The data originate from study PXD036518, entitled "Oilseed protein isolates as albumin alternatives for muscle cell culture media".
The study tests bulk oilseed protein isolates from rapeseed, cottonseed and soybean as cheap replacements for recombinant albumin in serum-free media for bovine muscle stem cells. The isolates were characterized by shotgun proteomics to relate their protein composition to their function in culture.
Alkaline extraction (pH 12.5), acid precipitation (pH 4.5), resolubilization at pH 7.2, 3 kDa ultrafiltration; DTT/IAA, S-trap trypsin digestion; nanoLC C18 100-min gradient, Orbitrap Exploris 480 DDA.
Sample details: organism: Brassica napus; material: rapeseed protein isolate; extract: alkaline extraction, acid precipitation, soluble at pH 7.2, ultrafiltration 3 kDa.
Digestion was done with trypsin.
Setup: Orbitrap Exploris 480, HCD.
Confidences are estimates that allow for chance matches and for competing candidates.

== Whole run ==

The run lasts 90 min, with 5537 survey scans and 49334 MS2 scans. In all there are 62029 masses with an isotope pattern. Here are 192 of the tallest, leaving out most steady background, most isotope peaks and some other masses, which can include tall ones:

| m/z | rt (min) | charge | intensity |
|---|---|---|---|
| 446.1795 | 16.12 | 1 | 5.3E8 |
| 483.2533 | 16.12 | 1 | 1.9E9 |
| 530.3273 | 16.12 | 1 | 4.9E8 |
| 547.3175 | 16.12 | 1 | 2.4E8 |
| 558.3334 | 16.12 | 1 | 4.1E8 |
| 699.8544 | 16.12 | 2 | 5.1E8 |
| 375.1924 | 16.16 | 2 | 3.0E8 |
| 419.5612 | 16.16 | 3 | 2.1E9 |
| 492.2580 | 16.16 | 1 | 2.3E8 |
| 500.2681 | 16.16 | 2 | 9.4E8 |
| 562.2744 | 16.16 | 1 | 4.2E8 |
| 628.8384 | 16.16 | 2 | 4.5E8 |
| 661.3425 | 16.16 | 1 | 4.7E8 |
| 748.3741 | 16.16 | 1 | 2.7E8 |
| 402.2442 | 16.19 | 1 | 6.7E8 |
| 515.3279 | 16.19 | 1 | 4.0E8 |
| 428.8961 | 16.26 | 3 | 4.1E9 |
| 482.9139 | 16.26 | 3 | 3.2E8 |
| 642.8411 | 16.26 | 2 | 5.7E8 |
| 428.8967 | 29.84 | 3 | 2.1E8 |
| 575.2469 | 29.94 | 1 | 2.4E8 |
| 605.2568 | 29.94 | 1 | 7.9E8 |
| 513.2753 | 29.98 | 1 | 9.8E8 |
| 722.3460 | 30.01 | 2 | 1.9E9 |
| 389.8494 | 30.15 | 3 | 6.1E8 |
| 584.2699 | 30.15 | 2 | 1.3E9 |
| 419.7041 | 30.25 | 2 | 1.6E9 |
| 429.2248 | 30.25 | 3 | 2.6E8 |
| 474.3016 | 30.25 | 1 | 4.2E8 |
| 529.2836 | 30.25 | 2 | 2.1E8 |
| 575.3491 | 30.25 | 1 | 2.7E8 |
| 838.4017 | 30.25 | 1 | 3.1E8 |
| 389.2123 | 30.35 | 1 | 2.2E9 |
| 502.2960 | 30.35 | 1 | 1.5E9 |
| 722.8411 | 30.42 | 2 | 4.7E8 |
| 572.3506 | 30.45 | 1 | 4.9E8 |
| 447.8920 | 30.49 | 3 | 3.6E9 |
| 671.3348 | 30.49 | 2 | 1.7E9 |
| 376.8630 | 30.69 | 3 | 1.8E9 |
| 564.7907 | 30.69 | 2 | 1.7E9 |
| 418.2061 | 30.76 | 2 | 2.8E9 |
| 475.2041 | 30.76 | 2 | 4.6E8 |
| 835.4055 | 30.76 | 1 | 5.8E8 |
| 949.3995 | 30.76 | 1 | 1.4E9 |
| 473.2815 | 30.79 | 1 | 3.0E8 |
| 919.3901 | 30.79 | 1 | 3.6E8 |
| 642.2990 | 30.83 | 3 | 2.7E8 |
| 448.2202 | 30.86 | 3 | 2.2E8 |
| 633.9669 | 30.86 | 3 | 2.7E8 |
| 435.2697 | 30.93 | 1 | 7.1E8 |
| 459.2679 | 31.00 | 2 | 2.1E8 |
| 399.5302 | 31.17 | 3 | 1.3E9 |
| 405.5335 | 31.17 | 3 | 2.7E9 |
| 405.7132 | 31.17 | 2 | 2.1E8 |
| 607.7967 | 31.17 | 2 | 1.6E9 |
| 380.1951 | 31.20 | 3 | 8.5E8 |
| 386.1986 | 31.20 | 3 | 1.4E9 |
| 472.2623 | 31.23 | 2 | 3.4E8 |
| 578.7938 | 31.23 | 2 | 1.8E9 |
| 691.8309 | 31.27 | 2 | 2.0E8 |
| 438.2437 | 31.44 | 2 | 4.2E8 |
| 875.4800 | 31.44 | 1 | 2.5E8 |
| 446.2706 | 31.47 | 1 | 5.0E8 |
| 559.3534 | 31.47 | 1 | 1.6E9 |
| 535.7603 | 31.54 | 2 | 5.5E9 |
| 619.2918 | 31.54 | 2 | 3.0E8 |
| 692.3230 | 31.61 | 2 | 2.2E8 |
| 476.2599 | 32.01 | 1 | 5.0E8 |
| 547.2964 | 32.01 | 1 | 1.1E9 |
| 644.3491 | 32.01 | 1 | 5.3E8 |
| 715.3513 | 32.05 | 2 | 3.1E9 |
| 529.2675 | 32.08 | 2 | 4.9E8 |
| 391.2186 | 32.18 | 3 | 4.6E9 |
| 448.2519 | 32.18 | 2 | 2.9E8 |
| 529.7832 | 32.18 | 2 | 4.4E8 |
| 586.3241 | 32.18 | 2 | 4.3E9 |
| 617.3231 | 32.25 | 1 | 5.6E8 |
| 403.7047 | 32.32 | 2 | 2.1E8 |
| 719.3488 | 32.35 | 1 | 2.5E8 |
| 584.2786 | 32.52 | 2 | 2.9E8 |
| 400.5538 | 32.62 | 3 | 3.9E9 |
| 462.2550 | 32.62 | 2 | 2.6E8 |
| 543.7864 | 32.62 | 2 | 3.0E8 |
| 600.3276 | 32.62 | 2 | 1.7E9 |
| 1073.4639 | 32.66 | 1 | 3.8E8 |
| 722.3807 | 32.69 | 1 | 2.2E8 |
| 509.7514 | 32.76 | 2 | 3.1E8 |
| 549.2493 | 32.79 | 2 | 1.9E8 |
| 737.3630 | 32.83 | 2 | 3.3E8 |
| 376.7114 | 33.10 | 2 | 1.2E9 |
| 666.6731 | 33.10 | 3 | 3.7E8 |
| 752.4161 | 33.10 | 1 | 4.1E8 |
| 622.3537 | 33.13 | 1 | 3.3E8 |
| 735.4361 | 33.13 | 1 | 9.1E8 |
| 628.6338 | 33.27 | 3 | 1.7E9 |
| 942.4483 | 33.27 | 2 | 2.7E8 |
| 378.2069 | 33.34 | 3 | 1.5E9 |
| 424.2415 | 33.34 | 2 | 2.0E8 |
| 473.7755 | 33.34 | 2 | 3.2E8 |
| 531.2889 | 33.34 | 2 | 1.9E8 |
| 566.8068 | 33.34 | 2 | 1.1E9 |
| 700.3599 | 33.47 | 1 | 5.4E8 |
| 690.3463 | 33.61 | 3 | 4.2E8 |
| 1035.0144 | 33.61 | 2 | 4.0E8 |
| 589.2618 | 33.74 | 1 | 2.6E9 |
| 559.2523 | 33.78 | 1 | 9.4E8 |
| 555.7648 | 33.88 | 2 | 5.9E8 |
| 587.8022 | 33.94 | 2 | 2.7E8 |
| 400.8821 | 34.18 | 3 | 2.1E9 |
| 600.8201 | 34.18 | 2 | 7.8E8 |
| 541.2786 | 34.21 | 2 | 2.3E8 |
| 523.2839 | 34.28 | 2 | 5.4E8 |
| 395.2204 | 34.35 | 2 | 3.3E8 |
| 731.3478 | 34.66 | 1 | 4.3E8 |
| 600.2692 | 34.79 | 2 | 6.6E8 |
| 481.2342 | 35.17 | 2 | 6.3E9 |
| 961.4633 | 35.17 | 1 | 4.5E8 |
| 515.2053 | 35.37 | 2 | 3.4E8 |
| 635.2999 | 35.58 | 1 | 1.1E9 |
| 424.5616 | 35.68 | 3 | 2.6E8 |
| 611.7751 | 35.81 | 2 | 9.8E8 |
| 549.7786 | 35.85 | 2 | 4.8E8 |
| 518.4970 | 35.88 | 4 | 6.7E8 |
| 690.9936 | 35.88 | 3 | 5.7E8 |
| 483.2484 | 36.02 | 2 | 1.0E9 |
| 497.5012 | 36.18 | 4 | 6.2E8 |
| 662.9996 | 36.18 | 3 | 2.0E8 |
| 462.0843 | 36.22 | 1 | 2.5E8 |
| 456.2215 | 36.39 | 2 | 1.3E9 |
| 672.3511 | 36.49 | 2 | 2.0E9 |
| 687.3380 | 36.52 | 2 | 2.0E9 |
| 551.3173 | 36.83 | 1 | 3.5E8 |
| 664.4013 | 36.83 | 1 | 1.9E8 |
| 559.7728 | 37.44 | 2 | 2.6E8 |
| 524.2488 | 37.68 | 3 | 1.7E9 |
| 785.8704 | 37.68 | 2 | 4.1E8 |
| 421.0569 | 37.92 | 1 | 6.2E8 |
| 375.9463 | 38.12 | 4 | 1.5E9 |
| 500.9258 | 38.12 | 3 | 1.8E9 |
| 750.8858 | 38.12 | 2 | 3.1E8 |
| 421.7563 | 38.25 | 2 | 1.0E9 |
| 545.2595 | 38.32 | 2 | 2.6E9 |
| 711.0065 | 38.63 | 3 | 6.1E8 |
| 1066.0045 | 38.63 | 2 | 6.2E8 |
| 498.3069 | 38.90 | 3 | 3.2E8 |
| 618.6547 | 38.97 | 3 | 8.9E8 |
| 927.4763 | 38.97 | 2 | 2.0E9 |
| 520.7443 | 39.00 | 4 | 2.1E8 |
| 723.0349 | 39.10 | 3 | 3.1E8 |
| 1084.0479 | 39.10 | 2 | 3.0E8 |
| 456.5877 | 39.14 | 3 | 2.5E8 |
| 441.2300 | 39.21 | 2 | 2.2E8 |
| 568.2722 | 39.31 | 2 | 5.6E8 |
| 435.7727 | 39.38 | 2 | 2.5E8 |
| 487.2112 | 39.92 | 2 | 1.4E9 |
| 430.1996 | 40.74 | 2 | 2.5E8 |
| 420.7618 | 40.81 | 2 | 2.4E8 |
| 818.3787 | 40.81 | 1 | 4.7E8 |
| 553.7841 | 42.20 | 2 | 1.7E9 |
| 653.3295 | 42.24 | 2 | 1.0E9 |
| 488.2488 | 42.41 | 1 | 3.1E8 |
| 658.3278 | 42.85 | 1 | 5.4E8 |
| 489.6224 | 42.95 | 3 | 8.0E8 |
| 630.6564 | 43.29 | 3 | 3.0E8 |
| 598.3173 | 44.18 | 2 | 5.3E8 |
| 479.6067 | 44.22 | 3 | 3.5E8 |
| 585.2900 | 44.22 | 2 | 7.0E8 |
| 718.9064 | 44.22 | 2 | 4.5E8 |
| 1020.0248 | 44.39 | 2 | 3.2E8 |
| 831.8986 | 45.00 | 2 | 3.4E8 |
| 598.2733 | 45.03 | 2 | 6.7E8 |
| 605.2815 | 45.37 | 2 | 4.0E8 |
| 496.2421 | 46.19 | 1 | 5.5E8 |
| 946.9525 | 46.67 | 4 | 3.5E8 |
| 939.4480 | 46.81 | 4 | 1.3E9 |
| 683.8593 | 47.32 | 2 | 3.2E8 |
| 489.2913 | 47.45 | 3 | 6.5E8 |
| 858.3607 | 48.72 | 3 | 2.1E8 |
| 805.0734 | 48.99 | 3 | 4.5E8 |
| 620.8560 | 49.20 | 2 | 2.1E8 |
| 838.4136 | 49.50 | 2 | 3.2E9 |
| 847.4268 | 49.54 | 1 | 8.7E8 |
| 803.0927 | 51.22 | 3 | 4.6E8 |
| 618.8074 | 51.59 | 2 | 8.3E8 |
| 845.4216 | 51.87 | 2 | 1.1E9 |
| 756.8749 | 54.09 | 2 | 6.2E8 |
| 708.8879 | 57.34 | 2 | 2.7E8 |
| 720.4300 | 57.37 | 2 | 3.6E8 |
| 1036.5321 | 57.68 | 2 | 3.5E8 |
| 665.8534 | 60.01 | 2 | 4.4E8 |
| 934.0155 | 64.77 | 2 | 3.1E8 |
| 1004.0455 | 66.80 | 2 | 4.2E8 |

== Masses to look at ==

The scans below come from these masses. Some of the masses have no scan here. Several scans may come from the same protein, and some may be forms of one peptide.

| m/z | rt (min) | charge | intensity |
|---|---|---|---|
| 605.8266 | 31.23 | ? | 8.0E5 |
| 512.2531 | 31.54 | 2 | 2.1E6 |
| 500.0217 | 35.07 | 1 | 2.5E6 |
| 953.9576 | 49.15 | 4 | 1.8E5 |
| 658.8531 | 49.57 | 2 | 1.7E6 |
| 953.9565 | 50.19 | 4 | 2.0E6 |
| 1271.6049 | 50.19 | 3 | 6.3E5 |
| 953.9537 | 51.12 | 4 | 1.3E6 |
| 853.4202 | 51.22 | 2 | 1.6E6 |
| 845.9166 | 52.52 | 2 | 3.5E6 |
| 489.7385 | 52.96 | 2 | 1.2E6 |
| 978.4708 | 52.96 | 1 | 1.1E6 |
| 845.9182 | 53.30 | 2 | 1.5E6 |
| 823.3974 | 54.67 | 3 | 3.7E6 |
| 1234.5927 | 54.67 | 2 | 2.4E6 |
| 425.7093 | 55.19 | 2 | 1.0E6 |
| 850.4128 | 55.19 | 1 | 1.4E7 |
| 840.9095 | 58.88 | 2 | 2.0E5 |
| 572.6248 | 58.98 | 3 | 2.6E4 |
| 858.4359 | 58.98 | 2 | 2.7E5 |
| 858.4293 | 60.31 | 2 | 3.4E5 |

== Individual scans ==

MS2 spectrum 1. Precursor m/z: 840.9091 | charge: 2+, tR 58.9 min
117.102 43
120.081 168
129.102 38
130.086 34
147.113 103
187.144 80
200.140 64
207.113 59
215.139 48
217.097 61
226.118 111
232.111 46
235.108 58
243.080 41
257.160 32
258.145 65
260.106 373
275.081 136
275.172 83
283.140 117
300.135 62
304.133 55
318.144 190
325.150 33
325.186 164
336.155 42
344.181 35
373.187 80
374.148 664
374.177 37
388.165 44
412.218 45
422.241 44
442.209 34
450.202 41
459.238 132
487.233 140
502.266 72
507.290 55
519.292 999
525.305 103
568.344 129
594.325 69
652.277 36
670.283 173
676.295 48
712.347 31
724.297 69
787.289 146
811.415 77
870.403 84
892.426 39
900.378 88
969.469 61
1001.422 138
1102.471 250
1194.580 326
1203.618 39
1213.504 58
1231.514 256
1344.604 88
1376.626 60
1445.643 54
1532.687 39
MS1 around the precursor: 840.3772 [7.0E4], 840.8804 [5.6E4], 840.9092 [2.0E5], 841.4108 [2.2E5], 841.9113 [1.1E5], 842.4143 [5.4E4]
Peptide matches: {"VC[Carbamidomethyl]NIPQVSIC[Trioxidation]PFQK": 0.90}
From: a variant or close relative of Napin (NAP1, P17333)
What each peak is: 519.29 y4 | 374.15 b3 | 260.11 b2 | 1194.58 y10 | 670.28 y5 | 120.08 immonium F | 325.19 internal-NIP | 487.23 b4 | 275.08 internal-C[Carbamidomethyl]N | 459.24 a4 | 226.12 internal-PQ | 147.11 y1 | 525.31 internal-PQVSI | 870.40 y7 | 275.17 y2 | 373.19 internal-PFQ | 811.42 b7 | 502.27 y4-17 | 258.15 y2-17 | 969.47 y8 | 676.30 internal-PQVSIC[Trioxidation] | 232.11 a2 | 412.22 internal-PQVS | 388.17 internal-C[Carbamidomethyl]NI | 422.24 y3 | 129.10 y1-18 | 130.09 y1-17 | 257.16 y2-18 | 712.35 b6

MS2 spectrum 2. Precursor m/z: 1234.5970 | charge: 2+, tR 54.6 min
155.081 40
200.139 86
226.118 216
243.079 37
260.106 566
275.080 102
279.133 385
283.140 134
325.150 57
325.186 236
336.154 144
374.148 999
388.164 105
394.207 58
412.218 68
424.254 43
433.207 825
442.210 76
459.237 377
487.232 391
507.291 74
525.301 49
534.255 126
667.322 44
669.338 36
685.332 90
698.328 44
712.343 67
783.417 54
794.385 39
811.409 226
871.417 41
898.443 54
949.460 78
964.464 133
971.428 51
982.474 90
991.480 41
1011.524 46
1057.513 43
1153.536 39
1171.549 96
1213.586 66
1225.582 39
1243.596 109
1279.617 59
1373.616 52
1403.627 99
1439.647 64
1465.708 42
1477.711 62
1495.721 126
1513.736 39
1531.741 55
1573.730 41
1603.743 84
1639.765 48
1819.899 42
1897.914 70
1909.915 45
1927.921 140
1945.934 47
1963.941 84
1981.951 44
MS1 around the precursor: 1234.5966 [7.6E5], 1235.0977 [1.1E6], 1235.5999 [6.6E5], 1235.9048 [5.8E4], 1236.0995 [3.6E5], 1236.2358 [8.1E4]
Compared with scan 1, this peptide measures about 787.38 Da heavier. The peaks in common include that scan's b2, b3, b4, b6 and b7. Shifted by that mass: that scan's y10 to 1981.95 (y16 here).
Peptide matches: {"VC[Carbamidomethyl]NIPQVSIC[Carbamidomethyl]PFQK[Hex]TTPGPY": 0.90}
From: a variant or close relative of Napin (NAP1, P17333)
What each peak is: 374.15 b3 | 433.21 y4 | 260.11 b2 | 487.23 b4 | 279.13 y2 | 459.24 a4 | 325.19 internal-NIP | 811.41 b7 | 226.12 internal-PQ | 336.15 y3 | 534.26 y5 | 388.16 internal-C[Carbamidomethyl]NI | 275.08 internal-C[Carbamidomethyl]N | 1171.55 b10 | 685.33 internal-PQVSIC[Carbamidomethyl] | 982.47 y16-18^2+ | 1963.94 y16-18 | 412.22 internal-PQVS | 712.34 b6 | 1439.65 y11-18 | 1279.62 y10-18 | 898.44 b8 | 783.42 a7 | 525.30 internal-PQVSI | 1639.77 y13-18 | 1011.52 b9 | 1981.95 y16 | 991.48 y16^2+ | 155.08 internal-PG | 1225.58 precursor-18^2+ | 794.39 b7-17 | 1153.54 b10-18

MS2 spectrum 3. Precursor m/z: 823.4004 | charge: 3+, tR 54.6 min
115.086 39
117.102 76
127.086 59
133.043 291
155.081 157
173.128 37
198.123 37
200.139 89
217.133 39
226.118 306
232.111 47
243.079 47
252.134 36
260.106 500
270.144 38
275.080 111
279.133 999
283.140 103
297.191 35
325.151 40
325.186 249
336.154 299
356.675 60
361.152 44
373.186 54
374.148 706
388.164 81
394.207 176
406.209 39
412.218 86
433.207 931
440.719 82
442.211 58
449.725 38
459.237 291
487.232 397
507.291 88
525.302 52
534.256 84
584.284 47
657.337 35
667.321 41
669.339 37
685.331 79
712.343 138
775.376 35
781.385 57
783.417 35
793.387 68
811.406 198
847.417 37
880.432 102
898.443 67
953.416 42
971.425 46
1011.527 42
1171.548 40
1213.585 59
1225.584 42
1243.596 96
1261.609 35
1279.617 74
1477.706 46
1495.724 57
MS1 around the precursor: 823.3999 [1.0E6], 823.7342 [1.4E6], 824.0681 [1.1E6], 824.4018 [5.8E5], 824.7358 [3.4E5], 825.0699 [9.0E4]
Same neutral mass as scan 2, at another charge and at about the same time. Recurring here: scan 2's b7, b8, b9, b10, y2, y3, y4 and y5.
Peptide matches: {"VC[Carbamidomethyl]NIPQVSIC[Carbamidomethyl]PFQK[Hex]TTPGPY": 0.90}
From: a variant or close relative of Napin (NAP1, P17333)
What each peak is: 279.13 y2 | 433.21 y4 | 374.15 b3 | 260.11 b2 | 487.23 b4 | 226.12 internal-PQ | 336.15 y3 | 133.04 immonium C(cam) | 459.24 a4 | 325.19 internal-NIP | 811.41 b7 | 155.08 internal-PG | 712.34 b6 | 275.08 internal-C[Carbamidomethyl]N | 880.43 b8-18 | 412.22 internal-PQVS | 534.26 y5 | 388.16 internal-C[Carbamidomethyl]NI | 685.33 internal-PQVSIC[Carbamidomethyl] | 1279.62 y10-18 | 898.44 b8 | 127.09 internal-PG-28 | 373.19 internal-PFQ | 525.30 internal-PQVSI | 232.11 a2 | 584.28 b5 | 361.15 internal-SIC[Carbamidomethyl] | 1011.53 b9 | 1171.55 b10 | 198.12 internal-PQ-28 | 252.13 internal-PGP | 783.42 a7

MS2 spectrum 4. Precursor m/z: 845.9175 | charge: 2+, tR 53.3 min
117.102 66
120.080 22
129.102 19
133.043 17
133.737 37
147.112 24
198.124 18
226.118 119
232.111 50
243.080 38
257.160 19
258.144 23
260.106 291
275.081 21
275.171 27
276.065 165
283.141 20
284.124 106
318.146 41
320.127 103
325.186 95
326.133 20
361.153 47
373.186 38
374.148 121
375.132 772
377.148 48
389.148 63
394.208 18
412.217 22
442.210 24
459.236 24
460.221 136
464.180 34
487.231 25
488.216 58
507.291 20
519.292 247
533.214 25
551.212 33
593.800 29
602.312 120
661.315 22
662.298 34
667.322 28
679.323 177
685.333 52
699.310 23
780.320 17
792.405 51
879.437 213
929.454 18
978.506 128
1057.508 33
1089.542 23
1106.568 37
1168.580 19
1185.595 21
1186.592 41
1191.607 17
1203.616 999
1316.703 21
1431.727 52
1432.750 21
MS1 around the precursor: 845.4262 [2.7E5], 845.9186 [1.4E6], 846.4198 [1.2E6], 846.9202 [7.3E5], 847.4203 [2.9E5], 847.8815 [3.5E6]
Compared with scan 1, the neutral mass is about 10.02 Da heavier. Recurring here: scan 1's b2, y1, y2 and y4.
Peptide matches: {"VC[Carbamidomethyl]N[Deamidated]IPQVSIC[Carbamidomethyl]PFQK": 0.99}
From: a variant or close relative of Napin (NAP1, P17333)
What each peak is: 1203.62 y10 | 375.13 b3 | 260.11 b2 | 519.29 y4 | 879.44 y7 | 679.32 y5 | 276.07 internal-C[Carbamidomethyl]N[Deamidated] | 460.22 a4 | 978.51 y8 | 602.31 y10^2+ | 226.12 internal-PQ | 325.19 internal-PQV | 389.15 internal-C[Carbamidomethyl]N[Deamidated]I | 488.22 b4 | 1431.73 y12 | 685.33 internal-PQVSIC[Carbamidomethyl] | 792.41 y6 | 232.11 a2 | 361.15 internal-SIC[Carbamidomethyl] | 1186.59 y10-17 | 373.19 internal-PFQ | 1106.57 y9 | 662.30 y5-17 | 593.80 y10-17^2+ | 275.17 y2 | 533.21 internal-C[Carbamidomethyl]PFQ | 147.11 y1 | 258.14 y2-17 | 1089.54 y9-17 | 412.22 internal-PQVS | 120.08 immonium F | 1185.60 y10-18 | 1316.70 y11 | 257.16 y2-18 | 129.10 y1-18 | 198.12 internal-PQ-28 | 133.04 immonium C(cam)

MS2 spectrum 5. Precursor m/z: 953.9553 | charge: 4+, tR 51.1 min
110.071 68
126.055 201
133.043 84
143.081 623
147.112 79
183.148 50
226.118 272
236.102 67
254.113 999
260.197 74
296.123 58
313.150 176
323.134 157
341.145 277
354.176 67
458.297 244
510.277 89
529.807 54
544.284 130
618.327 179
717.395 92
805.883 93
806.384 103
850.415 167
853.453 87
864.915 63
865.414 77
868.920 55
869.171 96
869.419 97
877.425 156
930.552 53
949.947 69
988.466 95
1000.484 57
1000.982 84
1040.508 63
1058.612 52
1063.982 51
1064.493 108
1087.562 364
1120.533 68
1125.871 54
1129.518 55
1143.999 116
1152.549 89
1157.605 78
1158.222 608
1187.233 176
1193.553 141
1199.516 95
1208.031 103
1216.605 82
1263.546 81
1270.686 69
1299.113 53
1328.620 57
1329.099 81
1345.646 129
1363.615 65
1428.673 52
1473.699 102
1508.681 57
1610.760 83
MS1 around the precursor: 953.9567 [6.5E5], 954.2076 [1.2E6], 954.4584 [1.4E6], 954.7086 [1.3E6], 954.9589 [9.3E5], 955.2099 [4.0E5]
Peptide matches: {"[Formyl]-PQSPQQRPPLLQQC[Carbamidomethyl]C[Carbamidomethyl]NELHQEEPLC[Carbamidomethyl]VC[Carbamidomethyl]PTLK": 0.60, "PQS[Formyl]PQQRPPLLQQC[Carbamidomethyl]C[Carbamidomethyl]NELHQEEPLC[Carbamidomethyl]VC[Carbamidomethyl]PTLK": 0.20, "anything else": 0.20}
The peaks do not settle the modification site.
From: a variant or close relative of Napin (NAP1, P17333), if the peptide is right
What each peak is, assuming the first: 254.11 b2 | 1158.22 y28^3+ | 1087.56 y9 | 341.15 b3 | 226.12 a2 | 458.30 y4 | 126.06 b1 | 618.33 y5 | 313.15 a3 | 1187.23 y29^3+ | 850.42 b7 | 323.13 b3-18 | 877.43 y7 | 544.28 y9^2+ | 1345.65 y11 | 1144.00 y18^2+ | 1064.49 y17^2+ isotope | 806.38 y13^2+ isotope | 1208.03 y19^2+ | 1473.70 y12 | 869.42 y28^4+ 2nd isotope | 869.17 y28^4+ isotope | 988.47 y24^3+ | 1199.52 y19-17^2+ | 805.88 y13^2+ | 717.40 y6 | 510.28 internal-PQQR | 133.04 immonium C(cam) | 1610.76 y13 | 1216.61 y10 | 1263.55 y20-17^2+ | 147.11 y1 | 1157.61 b10 | 260.20 y2 | 1270.69 b11 | 110.07 immonium H | 354.18 internal-PQQ | 236.10 b2-18 | 1363.62 b22^2+ | 1040.51 y25^3+ | 868.92 y28^4+ | 1125.87 y27^3+ | 1063.98 y17^2+

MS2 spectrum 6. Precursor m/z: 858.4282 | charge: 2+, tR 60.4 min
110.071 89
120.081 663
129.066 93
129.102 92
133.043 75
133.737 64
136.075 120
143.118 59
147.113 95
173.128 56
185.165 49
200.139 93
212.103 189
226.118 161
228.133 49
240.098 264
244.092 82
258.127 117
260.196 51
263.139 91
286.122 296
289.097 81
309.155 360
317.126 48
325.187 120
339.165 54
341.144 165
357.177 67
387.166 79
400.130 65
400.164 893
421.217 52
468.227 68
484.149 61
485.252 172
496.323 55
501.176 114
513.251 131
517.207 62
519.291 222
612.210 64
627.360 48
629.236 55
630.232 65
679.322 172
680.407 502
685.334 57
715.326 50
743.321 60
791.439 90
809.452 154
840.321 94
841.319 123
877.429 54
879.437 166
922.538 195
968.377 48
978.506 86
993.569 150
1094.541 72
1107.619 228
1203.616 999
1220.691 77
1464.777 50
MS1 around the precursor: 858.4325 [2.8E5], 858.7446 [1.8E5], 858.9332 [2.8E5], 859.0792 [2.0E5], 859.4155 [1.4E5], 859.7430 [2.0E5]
Against scan 4, the neutral mass is about 25.02 Da heavier. The peaks in common include that scan's y1, y4, y5, y7, y8 and y10. Shifted by that mass: scan 4's b3 to 400.16.
Peptide matches: {"[Delta:H(2)C(2)]-VC[Carbamidomethyl]NIPQVSIC[Carbamidomethyl]PFQK": 0.90}
From: a variant or close relative of Napin (NAP1, P17333)
What each peak is: 1203.62 y10 | 400.16 b3 | 120.08 immonium F | 286.12 b2 | 519.29 y4 | 679.32 y5 | 485.25 a4 | 879.44 y7 | 226.12 internal-PQ | 513.25 b4 | 325.19 internal-NIP | 258.13 a2 | 147.11 y1 | 200.14 internal-NI-28 | 129.10 y1-18 | 978.51 y8 | 133.04 immonium C(cam) | 685.33 internal-PQVSIC[Carbamidomethyl] | 228.13 internal-NI

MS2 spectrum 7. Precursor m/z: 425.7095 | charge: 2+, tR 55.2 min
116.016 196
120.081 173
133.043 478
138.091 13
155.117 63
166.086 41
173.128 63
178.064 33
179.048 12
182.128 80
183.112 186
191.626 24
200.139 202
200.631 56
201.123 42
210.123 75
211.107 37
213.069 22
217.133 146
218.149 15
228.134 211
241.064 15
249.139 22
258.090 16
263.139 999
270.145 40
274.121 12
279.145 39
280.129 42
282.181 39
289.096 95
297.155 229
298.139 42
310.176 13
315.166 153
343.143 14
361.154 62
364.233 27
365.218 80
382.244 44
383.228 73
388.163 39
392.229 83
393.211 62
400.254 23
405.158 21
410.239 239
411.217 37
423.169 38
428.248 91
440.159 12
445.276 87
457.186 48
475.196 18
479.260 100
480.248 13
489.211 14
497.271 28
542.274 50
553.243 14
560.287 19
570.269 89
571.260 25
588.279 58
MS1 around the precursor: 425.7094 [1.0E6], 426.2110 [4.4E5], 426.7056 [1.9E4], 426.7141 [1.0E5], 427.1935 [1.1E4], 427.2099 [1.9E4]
Peptide matches: {"QVSIC[Carbamidomethyl]PF": 0.95}
From: a variant or close relative of Napin (NAP1, P17333)
What each peak is: 263.14 y2 | 133.04 immonium C(cam) | 410.24 b4-18 | 297.16 b3-18 | 228.13 b2 | 200.14 a2 | 183.11 internal-SI-18 | 120.08 immonium F | 315.17 b3 | 428.25 b4 | 570.27 b5-18 | 210.12 b2-18 | 173.13 internal-SI-28 | 361.15 internal-SIC[Carbamidomethyl] | 588.28 b5 | 298.14 b3-17 | 201.12 internal-SI | 166.09 y1 | 423.17 y3 | 211.11 b2-17 | 400.25 a4 | 405.16 y3-18 | 560.29 a5 | 258.09 internal-C[Carbamidomethyl]P | 343.14 internal-SIC[Carbamidomethyl]-18 | 274.12 internal-IC[Carbamidomethyl]

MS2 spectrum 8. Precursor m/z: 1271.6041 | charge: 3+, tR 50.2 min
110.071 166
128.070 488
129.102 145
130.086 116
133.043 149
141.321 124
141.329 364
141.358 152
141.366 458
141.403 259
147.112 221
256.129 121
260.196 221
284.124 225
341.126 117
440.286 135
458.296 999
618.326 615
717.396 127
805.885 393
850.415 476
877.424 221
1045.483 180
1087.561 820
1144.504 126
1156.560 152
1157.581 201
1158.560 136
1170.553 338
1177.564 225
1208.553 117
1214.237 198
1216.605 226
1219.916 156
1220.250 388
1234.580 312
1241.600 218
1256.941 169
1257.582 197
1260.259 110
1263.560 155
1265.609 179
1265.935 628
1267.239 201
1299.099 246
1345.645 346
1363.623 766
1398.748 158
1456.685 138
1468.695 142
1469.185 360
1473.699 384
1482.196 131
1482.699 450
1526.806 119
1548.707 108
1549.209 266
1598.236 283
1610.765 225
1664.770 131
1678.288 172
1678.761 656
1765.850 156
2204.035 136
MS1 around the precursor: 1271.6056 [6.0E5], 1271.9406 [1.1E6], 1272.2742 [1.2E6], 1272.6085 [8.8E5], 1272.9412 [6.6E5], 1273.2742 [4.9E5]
Peptide matches: {"PQS[Formyl]PQQRPPLLQQC[Carbamidomethyl]C[Carbamidomethyl]NELHQEEPLC[Carbamidomethyl]VC[Carbamidomethyl]PTLK": 0.75, "[Formyl]-PQSPQQRPPLLQQC[Carbamidomethyl]C[Carbamidomethyl]NELHQEEPLC[Carbamidomethyl]VC[Carbamidomethyl]PTLK": 0.05, "anything else": 0.20}
The peaks do not settle the modification site.
From: a variant or close relative of Napin (NAP1, P17333), if the peptide is right
What each peak is, assuming the first: 458.30 y4 | 1087.56 y9 | 1363.62 b22^2+ | 1265.94 precursor-17^3+ | 618.33 y5 | 850.42 b7 | 1482.70 y24^2+ isotope | 805.89 y13^2+ | 1473.70 y12 | 1469.19 b24^2+ isotope | 1345.65 y11 | 1170.55 b19^2+ | 1234.58 b20^2+ | 1598.24 b26^2+ | 1549.21 b25^2+ isotope | 1299.10 b21^2+ | 1216.61 y10 | 1610.77 y13 | 260.20 y2 | 147.11 y1 | 877.42 y7 | 1045.48 b17^2+ | 1265.61 precursor-18^3+ | 110.07 immonium H | 1398.75 b12 | 133.04 immonium C(cam) | 129.10 y1-18 | 1468.70 b24^2+ | 1456.69 y12-17 | 440.29 y4-18 | 1482.20 y24^2+ | 717.40 y6 | 1526.81 b13 | 130.09 y1-17 | 1548.71 b25^2+

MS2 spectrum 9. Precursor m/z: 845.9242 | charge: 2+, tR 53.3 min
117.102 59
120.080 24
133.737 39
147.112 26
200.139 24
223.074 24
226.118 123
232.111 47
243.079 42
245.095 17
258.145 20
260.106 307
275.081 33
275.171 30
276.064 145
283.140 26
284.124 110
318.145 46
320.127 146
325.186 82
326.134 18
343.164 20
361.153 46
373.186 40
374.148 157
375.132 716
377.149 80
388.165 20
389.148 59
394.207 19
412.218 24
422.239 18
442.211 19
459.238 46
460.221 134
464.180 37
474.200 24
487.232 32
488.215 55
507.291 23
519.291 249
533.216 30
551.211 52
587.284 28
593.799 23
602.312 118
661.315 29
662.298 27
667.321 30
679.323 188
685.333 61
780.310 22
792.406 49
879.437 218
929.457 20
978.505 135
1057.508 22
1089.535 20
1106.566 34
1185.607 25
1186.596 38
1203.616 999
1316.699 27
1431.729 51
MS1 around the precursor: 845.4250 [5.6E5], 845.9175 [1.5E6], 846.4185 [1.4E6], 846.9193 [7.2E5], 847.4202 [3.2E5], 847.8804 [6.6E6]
Same precursor as scan 4 and at about the same time. The peaks in common include that scan's y6, y7, y8, y9, y10, y10^2+, y11 and y12.
Peptide matches: {"VC[Carbamidomethyl]N[Deamidated]IPQVSIC[Carbamidomethyl]PFQK": 0.75, "VC[Carbamidomethyl]NIPQVSIC[Carbamidomethyl]PFQK with an M+1 precursor": 0.15}
The extra dalton could be deamidation or an isotope peak.
From: a variant or close relative of Napin (NAP1, P17333)
What each peak is, assuming the first: 1203.62 y10 | 375.13 b3 | 260.11 b2 | 519.29 y4 | 879.44 y7 | 679.32 y5 | 276.06 internal-C[Carbamidomethyl]N[Deamidated] | 978.51 y8 | 460.22 a4 | 226.12 internal-PQ | 602.31 y10^2+ | 325.19 internal-PQV | 685.33 internal-PQVSIC[Carbamidomethyl] | 389.15 internal-C[Carbamidomethyl]N[Deamidated]I | 488.22 b4 | 1431.73 y12 | 792.41 y6 | 232.11 a2 | 361.15 internal-SIC[Carbamidomethyl] | 373.19 internal-PFQ | 1186.60 y10-17 | 1106.57 y9 | 275.17 y2 | 533.22 internal-C[Carbamidomethyl]PFQ | 1316.70 y11 | 662.30 y5-17 | 147.11 y1 | 1185.61 y10-18 | 412.22 internal-PQVS | 120.08 immonium F | 593.80 y10-17^2+ | 258.15 y2-17 | 1089.54 y9-17 | 422.24 y3

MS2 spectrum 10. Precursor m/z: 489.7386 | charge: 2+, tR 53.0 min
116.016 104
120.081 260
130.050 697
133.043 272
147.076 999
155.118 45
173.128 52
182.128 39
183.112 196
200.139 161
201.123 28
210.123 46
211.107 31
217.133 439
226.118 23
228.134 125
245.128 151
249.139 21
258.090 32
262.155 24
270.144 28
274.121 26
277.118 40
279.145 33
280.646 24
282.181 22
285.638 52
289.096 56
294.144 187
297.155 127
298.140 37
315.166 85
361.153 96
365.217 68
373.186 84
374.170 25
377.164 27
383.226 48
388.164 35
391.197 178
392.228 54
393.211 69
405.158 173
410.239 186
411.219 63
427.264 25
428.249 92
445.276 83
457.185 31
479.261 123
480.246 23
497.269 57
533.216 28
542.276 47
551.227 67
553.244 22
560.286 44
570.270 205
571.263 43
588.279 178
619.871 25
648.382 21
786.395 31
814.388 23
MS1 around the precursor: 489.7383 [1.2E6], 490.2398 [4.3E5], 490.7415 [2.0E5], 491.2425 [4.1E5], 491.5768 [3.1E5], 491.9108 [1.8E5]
Against scan 7, this peptide measures about 128.06 Da heavier. Recurring here: scan 7's b2, b3, b4 and b5. Moved by the same mass: that scan's y1 to 294.14 (y2 here), y2 to 391.20 (y3 here), y3 to 551.23 (y4 here).
Peptide matches: {"QVSIC[Carbamidomethyl]PFQ": 0.99}
From: a variant or close relative of Napin (NAP1, P17333)
What each peak is: 147.08 y1 | 130.05 y1-17 | 217.13 internal-PF-28 | 133.04 immonium C(cam) | 120.08 immonium F | 570.27 b5-18 | 183.11 internal-SI-18 | 294.14 y2 | 410.24 b4-18 | 391.20 y3 | 588.28 b5 | 405.16 internal-C[Carbamidomethyl]PF | 200.14 a2 | 245.13 internal-PF | 297.16 b3-18 | 228.13 b2 | 361.15 internal-SIC[Carbamidomethyl] | 428.25 b4 | 315.17 b3 | 373.19 y3-18 | 551.23 y4 | 411.22 b4-17 | 173.13 internal-SI-28 | 210.12 b2-18 | 560.29 a5 | 277.12 y2-17 | 298.14 b3-17 | 258.09 internal-C[Carbamidomethyl]P | 211.11 b2-17 | 533.22 y4-18 | 201.12 internal-SI | 274.12 internal-IC[Carbamidomethyl] | 374.17 y3-17 | 814.39 b7-18

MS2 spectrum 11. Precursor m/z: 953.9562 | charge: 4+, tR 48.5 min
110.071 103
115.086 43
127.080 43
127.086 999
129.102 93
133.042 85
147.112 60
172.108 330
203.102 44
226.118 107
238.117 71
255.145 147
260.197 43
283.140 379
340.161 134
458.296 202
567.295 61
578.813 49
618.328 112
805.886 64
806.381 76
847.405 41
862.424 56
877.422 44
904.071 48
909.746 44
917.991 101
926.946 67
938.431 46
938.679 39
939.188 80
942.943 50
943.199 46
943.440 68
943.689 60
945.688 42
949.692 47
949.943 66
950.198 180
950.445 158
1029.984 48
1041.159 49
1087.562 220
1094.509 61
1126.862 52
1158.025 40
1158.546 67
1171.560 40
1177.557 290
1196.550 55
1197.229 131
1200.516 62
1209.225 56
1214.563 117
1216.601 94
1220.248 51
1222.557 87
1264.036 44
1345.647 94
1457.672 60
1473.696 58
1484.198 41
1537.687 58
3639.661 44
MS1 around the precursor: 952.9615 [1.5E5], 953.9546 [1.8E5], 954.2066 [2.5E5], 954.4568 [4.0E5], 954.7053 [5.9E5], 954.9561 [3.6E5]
Peptide matches: {"PQS[Formyl]PQQRPPLLQQC[Carbamidomethyl]C[Carbamidomethyl]NELHQEEPLC[Carbamidomethyl]VC[Carbamidomethyl]PTLK": 0.25, "[Formyl]-PQSPQQRPPLLQQC[Carbamidomethyl]C[Carbamidomethyl]NELHQEEPLC[Carbamidomethyl]VC[Carbamidomethyl]PTLK": 0.10, "anything else": 0.65}
The peaks do not settle the modification site.
From: a variant or close relative of Napin (NAP1, P17333), if the peptide is right
What each peak is, assuming the first: 1087.56 y9 | 458.30 y4 | 950.20 precursor-17^4+ 2nd isotope | 950.45 precursor-17^4+ 3rd isotope | 618.33 y5 | 226.12 b2 | 110.07 immonium H | 1216.60 y10 | 1345.65 y11 | 129.10 y1-18 | 133.04 immonium C(cam) | 806.38 y13^2+ isotope | 926.95 y15^2+ | 949.94 precursor-17^4+ isotope | 805.89 y13^2+ | 147.11 y1 | 1473.70 y12 | 862.42 y14^2+ | 1196.55 y29^3+ | 949.69 precursor-17^4+ | 877.42 y7 | 260.20 y2

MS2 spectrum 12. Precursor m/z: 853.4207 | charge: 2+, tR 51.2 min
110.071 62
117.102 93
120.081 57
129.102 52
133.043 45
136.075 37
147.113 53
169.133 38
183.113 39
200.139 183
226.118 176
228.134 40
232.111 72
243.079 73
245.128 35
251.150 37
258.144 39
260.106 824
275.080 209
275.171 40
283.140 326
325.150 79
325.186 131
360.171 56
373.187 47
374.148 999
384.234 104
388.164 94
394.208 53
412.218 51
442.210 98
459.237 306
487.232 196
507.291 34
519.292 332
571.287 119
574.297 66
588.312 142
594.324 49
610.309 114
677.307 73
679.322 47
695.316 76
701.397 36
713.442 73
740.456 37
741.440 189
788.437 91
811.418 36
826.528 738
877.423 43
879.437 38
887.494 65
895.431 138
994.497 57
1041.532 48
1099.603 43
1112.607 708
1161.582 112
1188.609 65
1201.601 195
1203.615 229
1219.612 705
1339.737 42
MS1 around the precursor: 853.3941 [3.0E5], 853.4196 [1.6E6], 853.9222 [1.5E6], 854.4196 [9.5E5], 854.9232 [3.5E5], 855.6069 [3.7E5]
Peptide matches: no reliable match

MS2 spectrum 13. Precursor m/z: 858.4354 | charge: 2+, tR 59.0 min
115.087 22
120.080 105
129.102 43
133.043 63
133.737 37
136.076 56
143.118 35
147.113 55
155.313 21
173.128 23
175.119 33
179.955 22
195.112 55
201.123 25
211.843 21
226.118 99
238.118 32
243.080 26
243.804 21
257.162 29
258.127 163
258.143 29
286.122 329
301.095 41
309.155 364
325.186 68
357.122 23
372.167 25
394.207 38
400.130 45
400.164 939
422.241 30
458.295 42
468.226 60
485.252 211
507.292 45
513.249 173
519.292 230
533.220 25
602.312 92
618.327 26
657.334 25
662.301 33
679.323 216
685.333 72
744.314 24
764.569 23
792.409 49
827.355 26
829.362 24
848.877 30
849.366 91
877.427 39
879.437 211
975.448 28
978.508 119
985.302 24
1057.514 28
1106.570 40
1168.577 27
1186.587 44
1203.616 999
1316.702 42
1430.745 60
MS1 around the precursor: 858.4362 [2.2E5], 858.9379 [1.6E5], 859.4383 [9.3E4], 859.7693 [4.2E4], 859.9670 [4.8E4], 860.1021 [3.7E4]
The same precursor as scan 6. Recurring here: that scan's b3, b4, y1, y4, y5, y7, y8 and y10.
Peptide matches: {"[Delta:H(2)C(2)]-VC[Carbamidomethyl]NIPQVSIC[Carbamidomethyl]PFQK": 0.90}
From: a variant or close relative of Napin (NAP1, P17333)
What each peak is: 1203.62 y10 | 400.16 b3 | 286.12 b2 | 519.29 y4 | 679.32 y5 | 485.25 a4 | 879.44 y7 | 513.25 b4 | 258.13 a2 | 978.51 y8 | 120.08 immonium F | 226.12 internal-PQ | 602.31 y10^2+ | 685.33 internal-PQVSIC[Carbamidomethyl] | 325.19 internal-NIP | 133.04 immonium C(cam) | 1430.75 y12 | 147.11 y1 | 792.41 y6 | 1186.59 y10-17 | 129.10 y1-18 | 1316.70 y11 | 1106.57 y9 | 662.30 y5-17 | 422.24 y3 | 257.16 y2-18 | 258.14 y2-17 | 201.12 internal-SI | 372.17 a3 | 533.22 internal-C[Carbamidomethyl]PFQ | 173.13 internal-SI-28

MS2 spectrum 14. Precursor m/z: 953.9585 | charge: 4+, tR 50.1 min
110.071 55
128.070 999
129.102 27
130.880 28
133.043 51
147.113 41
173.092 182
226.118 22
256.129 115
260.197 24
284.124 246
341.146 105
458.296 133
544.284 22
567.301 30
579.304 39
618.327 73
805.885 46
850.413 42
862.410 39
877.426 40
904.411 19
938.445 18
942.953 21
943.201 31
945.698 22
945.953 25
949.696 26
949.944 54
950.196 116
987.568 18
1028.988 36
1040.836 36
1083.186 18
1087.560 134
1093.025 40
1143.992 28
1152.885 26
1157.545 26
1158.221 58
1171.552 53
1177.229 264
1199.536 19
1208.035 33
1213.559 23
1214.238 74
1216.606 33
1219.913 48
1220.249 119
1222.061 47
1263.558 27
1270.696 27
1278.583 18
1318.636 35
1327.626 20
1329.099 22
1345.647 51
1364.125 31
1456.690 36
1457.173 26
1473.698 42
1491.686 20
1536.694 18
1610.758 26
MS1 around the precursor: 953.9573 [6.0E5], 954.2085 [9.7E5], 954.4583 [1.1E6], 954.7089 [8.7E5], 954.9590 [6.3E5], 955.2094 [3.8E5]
Peptide matches: {"[Formyl]-PQSPQQRPPLLQQC[Carbamidomethyl]C[Carbamidomethyl]NELHQEEPLC[Carbamidomethyl]VC[Carbamidomethyl]PTLK": 0.50, "PQS[Formyl]PQQRPPLLQQC[Carbamidomethyl]C[Carbamidomethyl]NELHQEEPLC[Carbamidomethyl]VC[Carbamidomethyl]PTLK": 0.40}
The peaks do not settle the modification site.
From: a variant or close relative of Napin (NAP1, P17333)
What each peak is, assuming the first: 1087.56 y9 | 458.30 y4 | 950.20 precursor-17^4+ 2nd isotope | 341.15 b3 | 618.33 y5 | 1158.22 y28^3+ | 110.07 immonium H | 949.94 precursor-17^4+ isotope | 1345.65 y11 | 133.04 immonium C(cam) | 805.89 y13^2+ | 1473.70 y12 | 850.41 b7 | 147.11 y1 | 1093.03 b18-18^2+ | 877.43 y7 | 579.30 b10^2+ | 1456.69 y12-17 | 1216.61 y10 | 1208.04 y19^2+ | 1143.99 y18^2+ | 1263.56 y20-17^2+ | 1270.70 b11 | 129.10 y1-18 | 1610.76 y13 | 949.70 precursor-17^4+ | 260.20 y2 | 544.28 y9^2+ | 226.12 a2 | 1327.63 y11-18 | 1083.19 y26^3+

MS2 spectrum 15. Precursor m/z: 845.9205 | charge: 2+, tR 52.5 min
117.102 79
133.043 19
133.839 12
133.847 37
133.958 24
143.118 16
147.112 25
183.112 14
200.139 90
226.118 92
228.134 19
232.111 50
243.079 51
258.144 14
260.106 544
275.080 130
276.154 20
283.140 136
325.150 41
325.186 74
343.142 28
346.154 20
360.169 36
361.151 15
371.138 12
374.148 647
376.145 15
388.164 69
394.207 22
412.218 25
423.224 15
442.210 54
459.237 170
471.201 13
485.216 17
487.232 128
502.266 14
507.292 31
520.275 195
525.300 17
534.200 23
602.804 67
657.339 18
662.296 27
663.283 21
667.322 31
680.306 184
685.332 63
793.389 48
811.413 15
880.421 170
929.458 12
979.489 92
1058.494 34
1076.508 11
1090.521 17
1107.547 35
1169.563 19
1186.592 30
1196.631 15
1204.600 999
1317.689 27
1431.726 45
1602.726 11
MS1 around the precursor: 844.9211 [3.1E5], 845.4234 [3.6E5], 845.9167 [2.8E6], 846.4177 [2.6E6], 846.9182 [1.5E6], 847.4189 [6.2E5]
Same precursor as scan 4. A modification may sit on another residue here, which would move the fragments between the two sites. Shared peaks include scan 4's b2, y1 and y12.
Peptide matches: {"VC[Carbamidomethyl]NIPQVSIC[Carbamidomethyl]PFQ[Deamidated]K": 0.99}
From: a variant or close relative of Napin (NAP1, P17333)
What each peak is: 1204.60 y10 | 374.15 b3 | 260.11 b2 | 520.28 y4 | 680.31 y5 | 459.24 a4 | 880.42 y7 | 275.08 internal-C[Carbamidomethyl]N | 487.23 b4 | 226.12 internal-PQ | 979.49 y8 | 200.14 internal-NI-28 | 325.19 internal-NIP | 388.16 internal-C[Carbamidomethyl]NI | 602.80 y10^2+ | 685.33 internal-PQVSIC[Carbamidomethyl] | 232.11 a2 | 793.39 y6 | 1431.73 y12 | 1107.55 y9 | 1186.59 y10-18 | 343.14 internal-SIC[Carbamidomethyl]-18 | 1317.69 y11 | 147.11 y1 | 412.22 internal-PQVS | 534.20 internal-C[Carbamidomethyl]PFQ[Deamidated] | 663.28 y5-17 | 346.15 a3 | 276.15 y2 | 133.04 immonium C(cam) | 228.13 internal-NI | 485.22 internal-C[Carbamidomethyl]NIP | 525.30 internal-PQVSI | 1090.52 y9-17 | 811.41 b7 | 361.15 internal-SIC[Carbamidomethyl] | 423.22 y3 | 502.27 y4-18 | 258.14 y2-18

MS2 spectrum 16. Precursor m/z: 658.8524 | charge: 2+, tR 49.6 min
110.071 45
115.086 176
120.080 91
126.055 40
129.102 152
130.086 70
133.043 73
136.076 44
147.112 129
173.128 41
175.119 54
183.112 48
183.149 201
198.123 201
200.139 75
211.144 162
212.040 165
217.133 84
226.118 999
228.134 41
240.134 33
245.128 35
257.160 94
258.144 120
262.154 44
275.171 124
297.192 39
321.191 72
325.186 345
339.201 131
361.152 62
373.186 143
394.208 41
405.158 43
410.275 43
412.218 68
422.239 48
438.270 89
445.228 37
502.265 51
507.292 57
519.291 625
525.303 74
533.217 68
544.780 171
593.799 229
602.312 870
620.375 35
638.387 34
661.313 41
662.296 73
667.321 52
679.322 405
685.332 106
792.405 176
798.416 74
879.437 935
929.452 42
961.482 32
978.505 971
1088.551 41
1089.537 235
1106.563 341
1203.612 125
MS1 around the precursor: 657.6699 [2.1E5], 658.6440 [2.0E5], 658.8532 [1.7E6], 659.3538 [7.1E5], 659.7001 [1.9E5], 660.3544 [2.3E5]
Relative to scan 1, this peptide measures about 364.11 Da lighter. Recurring here: scan 1's y1, y2, y3 and y4.
Peptide matches: {"IPQVSIC[Carbamidomethyl]PFQK": 0.99}
From: a variant or close relative of Napin (NAP1, P17333)
What each peak is: 226.12 internal-PQ | 978.51 y8 | 879.44 y7 | 602.31 y10^2+ | 519.29 y4 | 679.32 y5 | 325.19 internal-PQV | 1106.56 y9 | 1089.54 y9-17 | 593.80 y10-17^2+ | 183.15 a2 | 198.12 internal-PQ-28 | 792.41 y6 | 544.78 y9-18^2+ | 211.14 b2 | 129.10 y1-18 | 373.19 internal-PFQ | 339.20 b3 | 147.11 y1 | 1203.61 y10 | 275.17 y2 | 258.14 y2-17 | 685.33 internal-PQVSIC[Carbamidomethyl] | 257.16 y2-18 | 120.08 immonium F | 438.27 b4 | 217.13 internal-PF-28 | 200.14 internal-QV-28 | 525.30 b5 | 798.42 b7 | 133.04 immonium C(cam) | 662.30 y5-17 | 321.19 b3-18 | 130.09 y1-17 | 412.22 internal-PQVS | 533.22 internal-C[Carbamidomethyl]PFQ | 361.15 internal-SIC[Carbamidomethyl] | 507.29 b5-18 | 502.27 y4-17 | 422.24 y3 | 410.28 a4 | 405.16 internal-C[Carbamidomethyl]PF | 228.13 internal-QV | 1088.55 y9-18 | 620.38 b6-18 | 245.13 internal-PF | 638.39 b6 | 961.48 y8-17

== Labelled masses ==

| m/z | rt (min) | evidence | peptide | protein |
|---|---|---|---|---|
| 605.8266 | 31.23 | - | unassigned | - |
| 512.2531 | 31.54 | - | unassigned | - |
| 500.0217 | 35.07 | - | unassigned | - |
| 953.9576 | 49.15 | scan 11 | PQS[Formyl]PQQRPPLLQQC[Carbamidomethyl]C[Carbamidomethyl]NELHQEEPLC[Carbamidomethyl]VC[Carbamidomethyl]PTLK (only a guess) | a variant or close relative of NAP1, if the peptide is right |
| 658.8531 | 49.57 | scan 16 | IPQVSIC[Carbamidomethyl]PFQK | a variant or close relative of NAP1 |
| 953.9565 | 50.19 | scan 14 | [Formyl]-PQSPQQRPPLLQQC[Carbamidomethyl]C[Carbamidomethyl]NELHQEEPLC[Carbamidomethyl]VC[Carbamidomethyl]PTLK (site uncertain) | a variant or close relative of NAP1 |
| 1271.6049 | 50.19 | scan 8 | PQS[Formyl]PQQRPPLLQQC[Carbamidomethyl]C[Carbamidomethyl]NELHQEEPLC[Carbamidomethyl]VC[Carbamidomethyl]PTLK (uncertain) | a variant or close relative of NAP1, if the peptide is right |
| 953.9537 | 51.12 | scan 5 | [Formyl]-PQSPQQRPPLLQQC[Carbamidomethyl]C[Carbamidomethyl]NELHQEEPLC[Carbamidomethyl]VC[Carbamidomethyl]PTLK (uncertain) | a variant or close relative of NAP1, if the peptide is right |
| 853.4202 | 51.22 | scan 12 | unassigned | - |
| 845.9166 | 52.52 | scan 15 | VC[Carbamidomethyl]NIPQVSIC[Carbamidomethyl]PFQ[Deamidated]K | a variant or close relative of NAP1 |
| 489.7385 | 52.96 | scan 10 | QVSIC[Carbamidomethyl]PFQ | a variant or close relative of NAP1 |
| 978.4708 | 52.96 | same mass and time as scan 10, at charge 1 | QVSIC[Carbamidomethyl]PFQ | a variant or close relative of NAP1 |
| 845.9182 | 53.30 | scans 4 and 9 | VC[Carbamidomethyl]N[Deamidated]IPQVSIC[Carbamidomethyl]PFQK | a variant or close relative of NAP1 |
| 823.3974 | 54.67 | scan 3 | VC[Carbamidomethyl]NIPQVSIC[Carbamidomethyl]PFQK[Hex]TTPGPY | a variant or close relative of NAP1 |
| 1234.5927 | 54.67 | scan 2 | VC[Carbamidomethyl]NIPQVSIC[Carbamidomethyl]PFQK[Hex]TTPGPY | a variant or close relative of NAP1 |
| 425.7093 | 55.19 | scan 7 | QVSIC[Carbamidomethyl]PF | a variant or close relative of NAP1 |
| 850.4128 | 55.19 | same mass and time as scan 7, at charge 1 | QVSIC[Carbamidomethyl]PF | a variant or close relative of NAP1 |
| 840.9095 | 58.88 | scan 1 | VC[Carbamidomethyl]NIPQVSIC[Trioxidation]PFQK | a variant or close relative of NAP1 |
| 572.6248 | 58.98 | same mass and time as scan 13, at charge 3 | [Delta:H(2)C(2)]-VC[Carbamidomethyl]NIPQVSIC[Carbamidomethyl]PFQK | a variant or close relative of NAP1 |
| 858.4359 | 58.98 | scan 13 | [Delta:H(2)C(2)]-VC[Carbamidomethyl]NIPQVSIC[Carbamidomethyl]PFQK | a variant or close relative of NAP1 |
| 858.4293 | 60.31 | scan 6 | [Delta:H(2)C(2)]-VC[Carbamidomethyl]NIPQVSIC[Carbamidomethyl]PFQK | a variant or close relative of NAP1 |

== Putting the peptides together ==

- Scans 1, 2, 3, 4, 6, 7, 9, 10, 13, 14, 15 and 16: 6 peptides of Napin (NAP1, P17333) or of its close relatives. Scans 5, 8 and 11 may belong here too.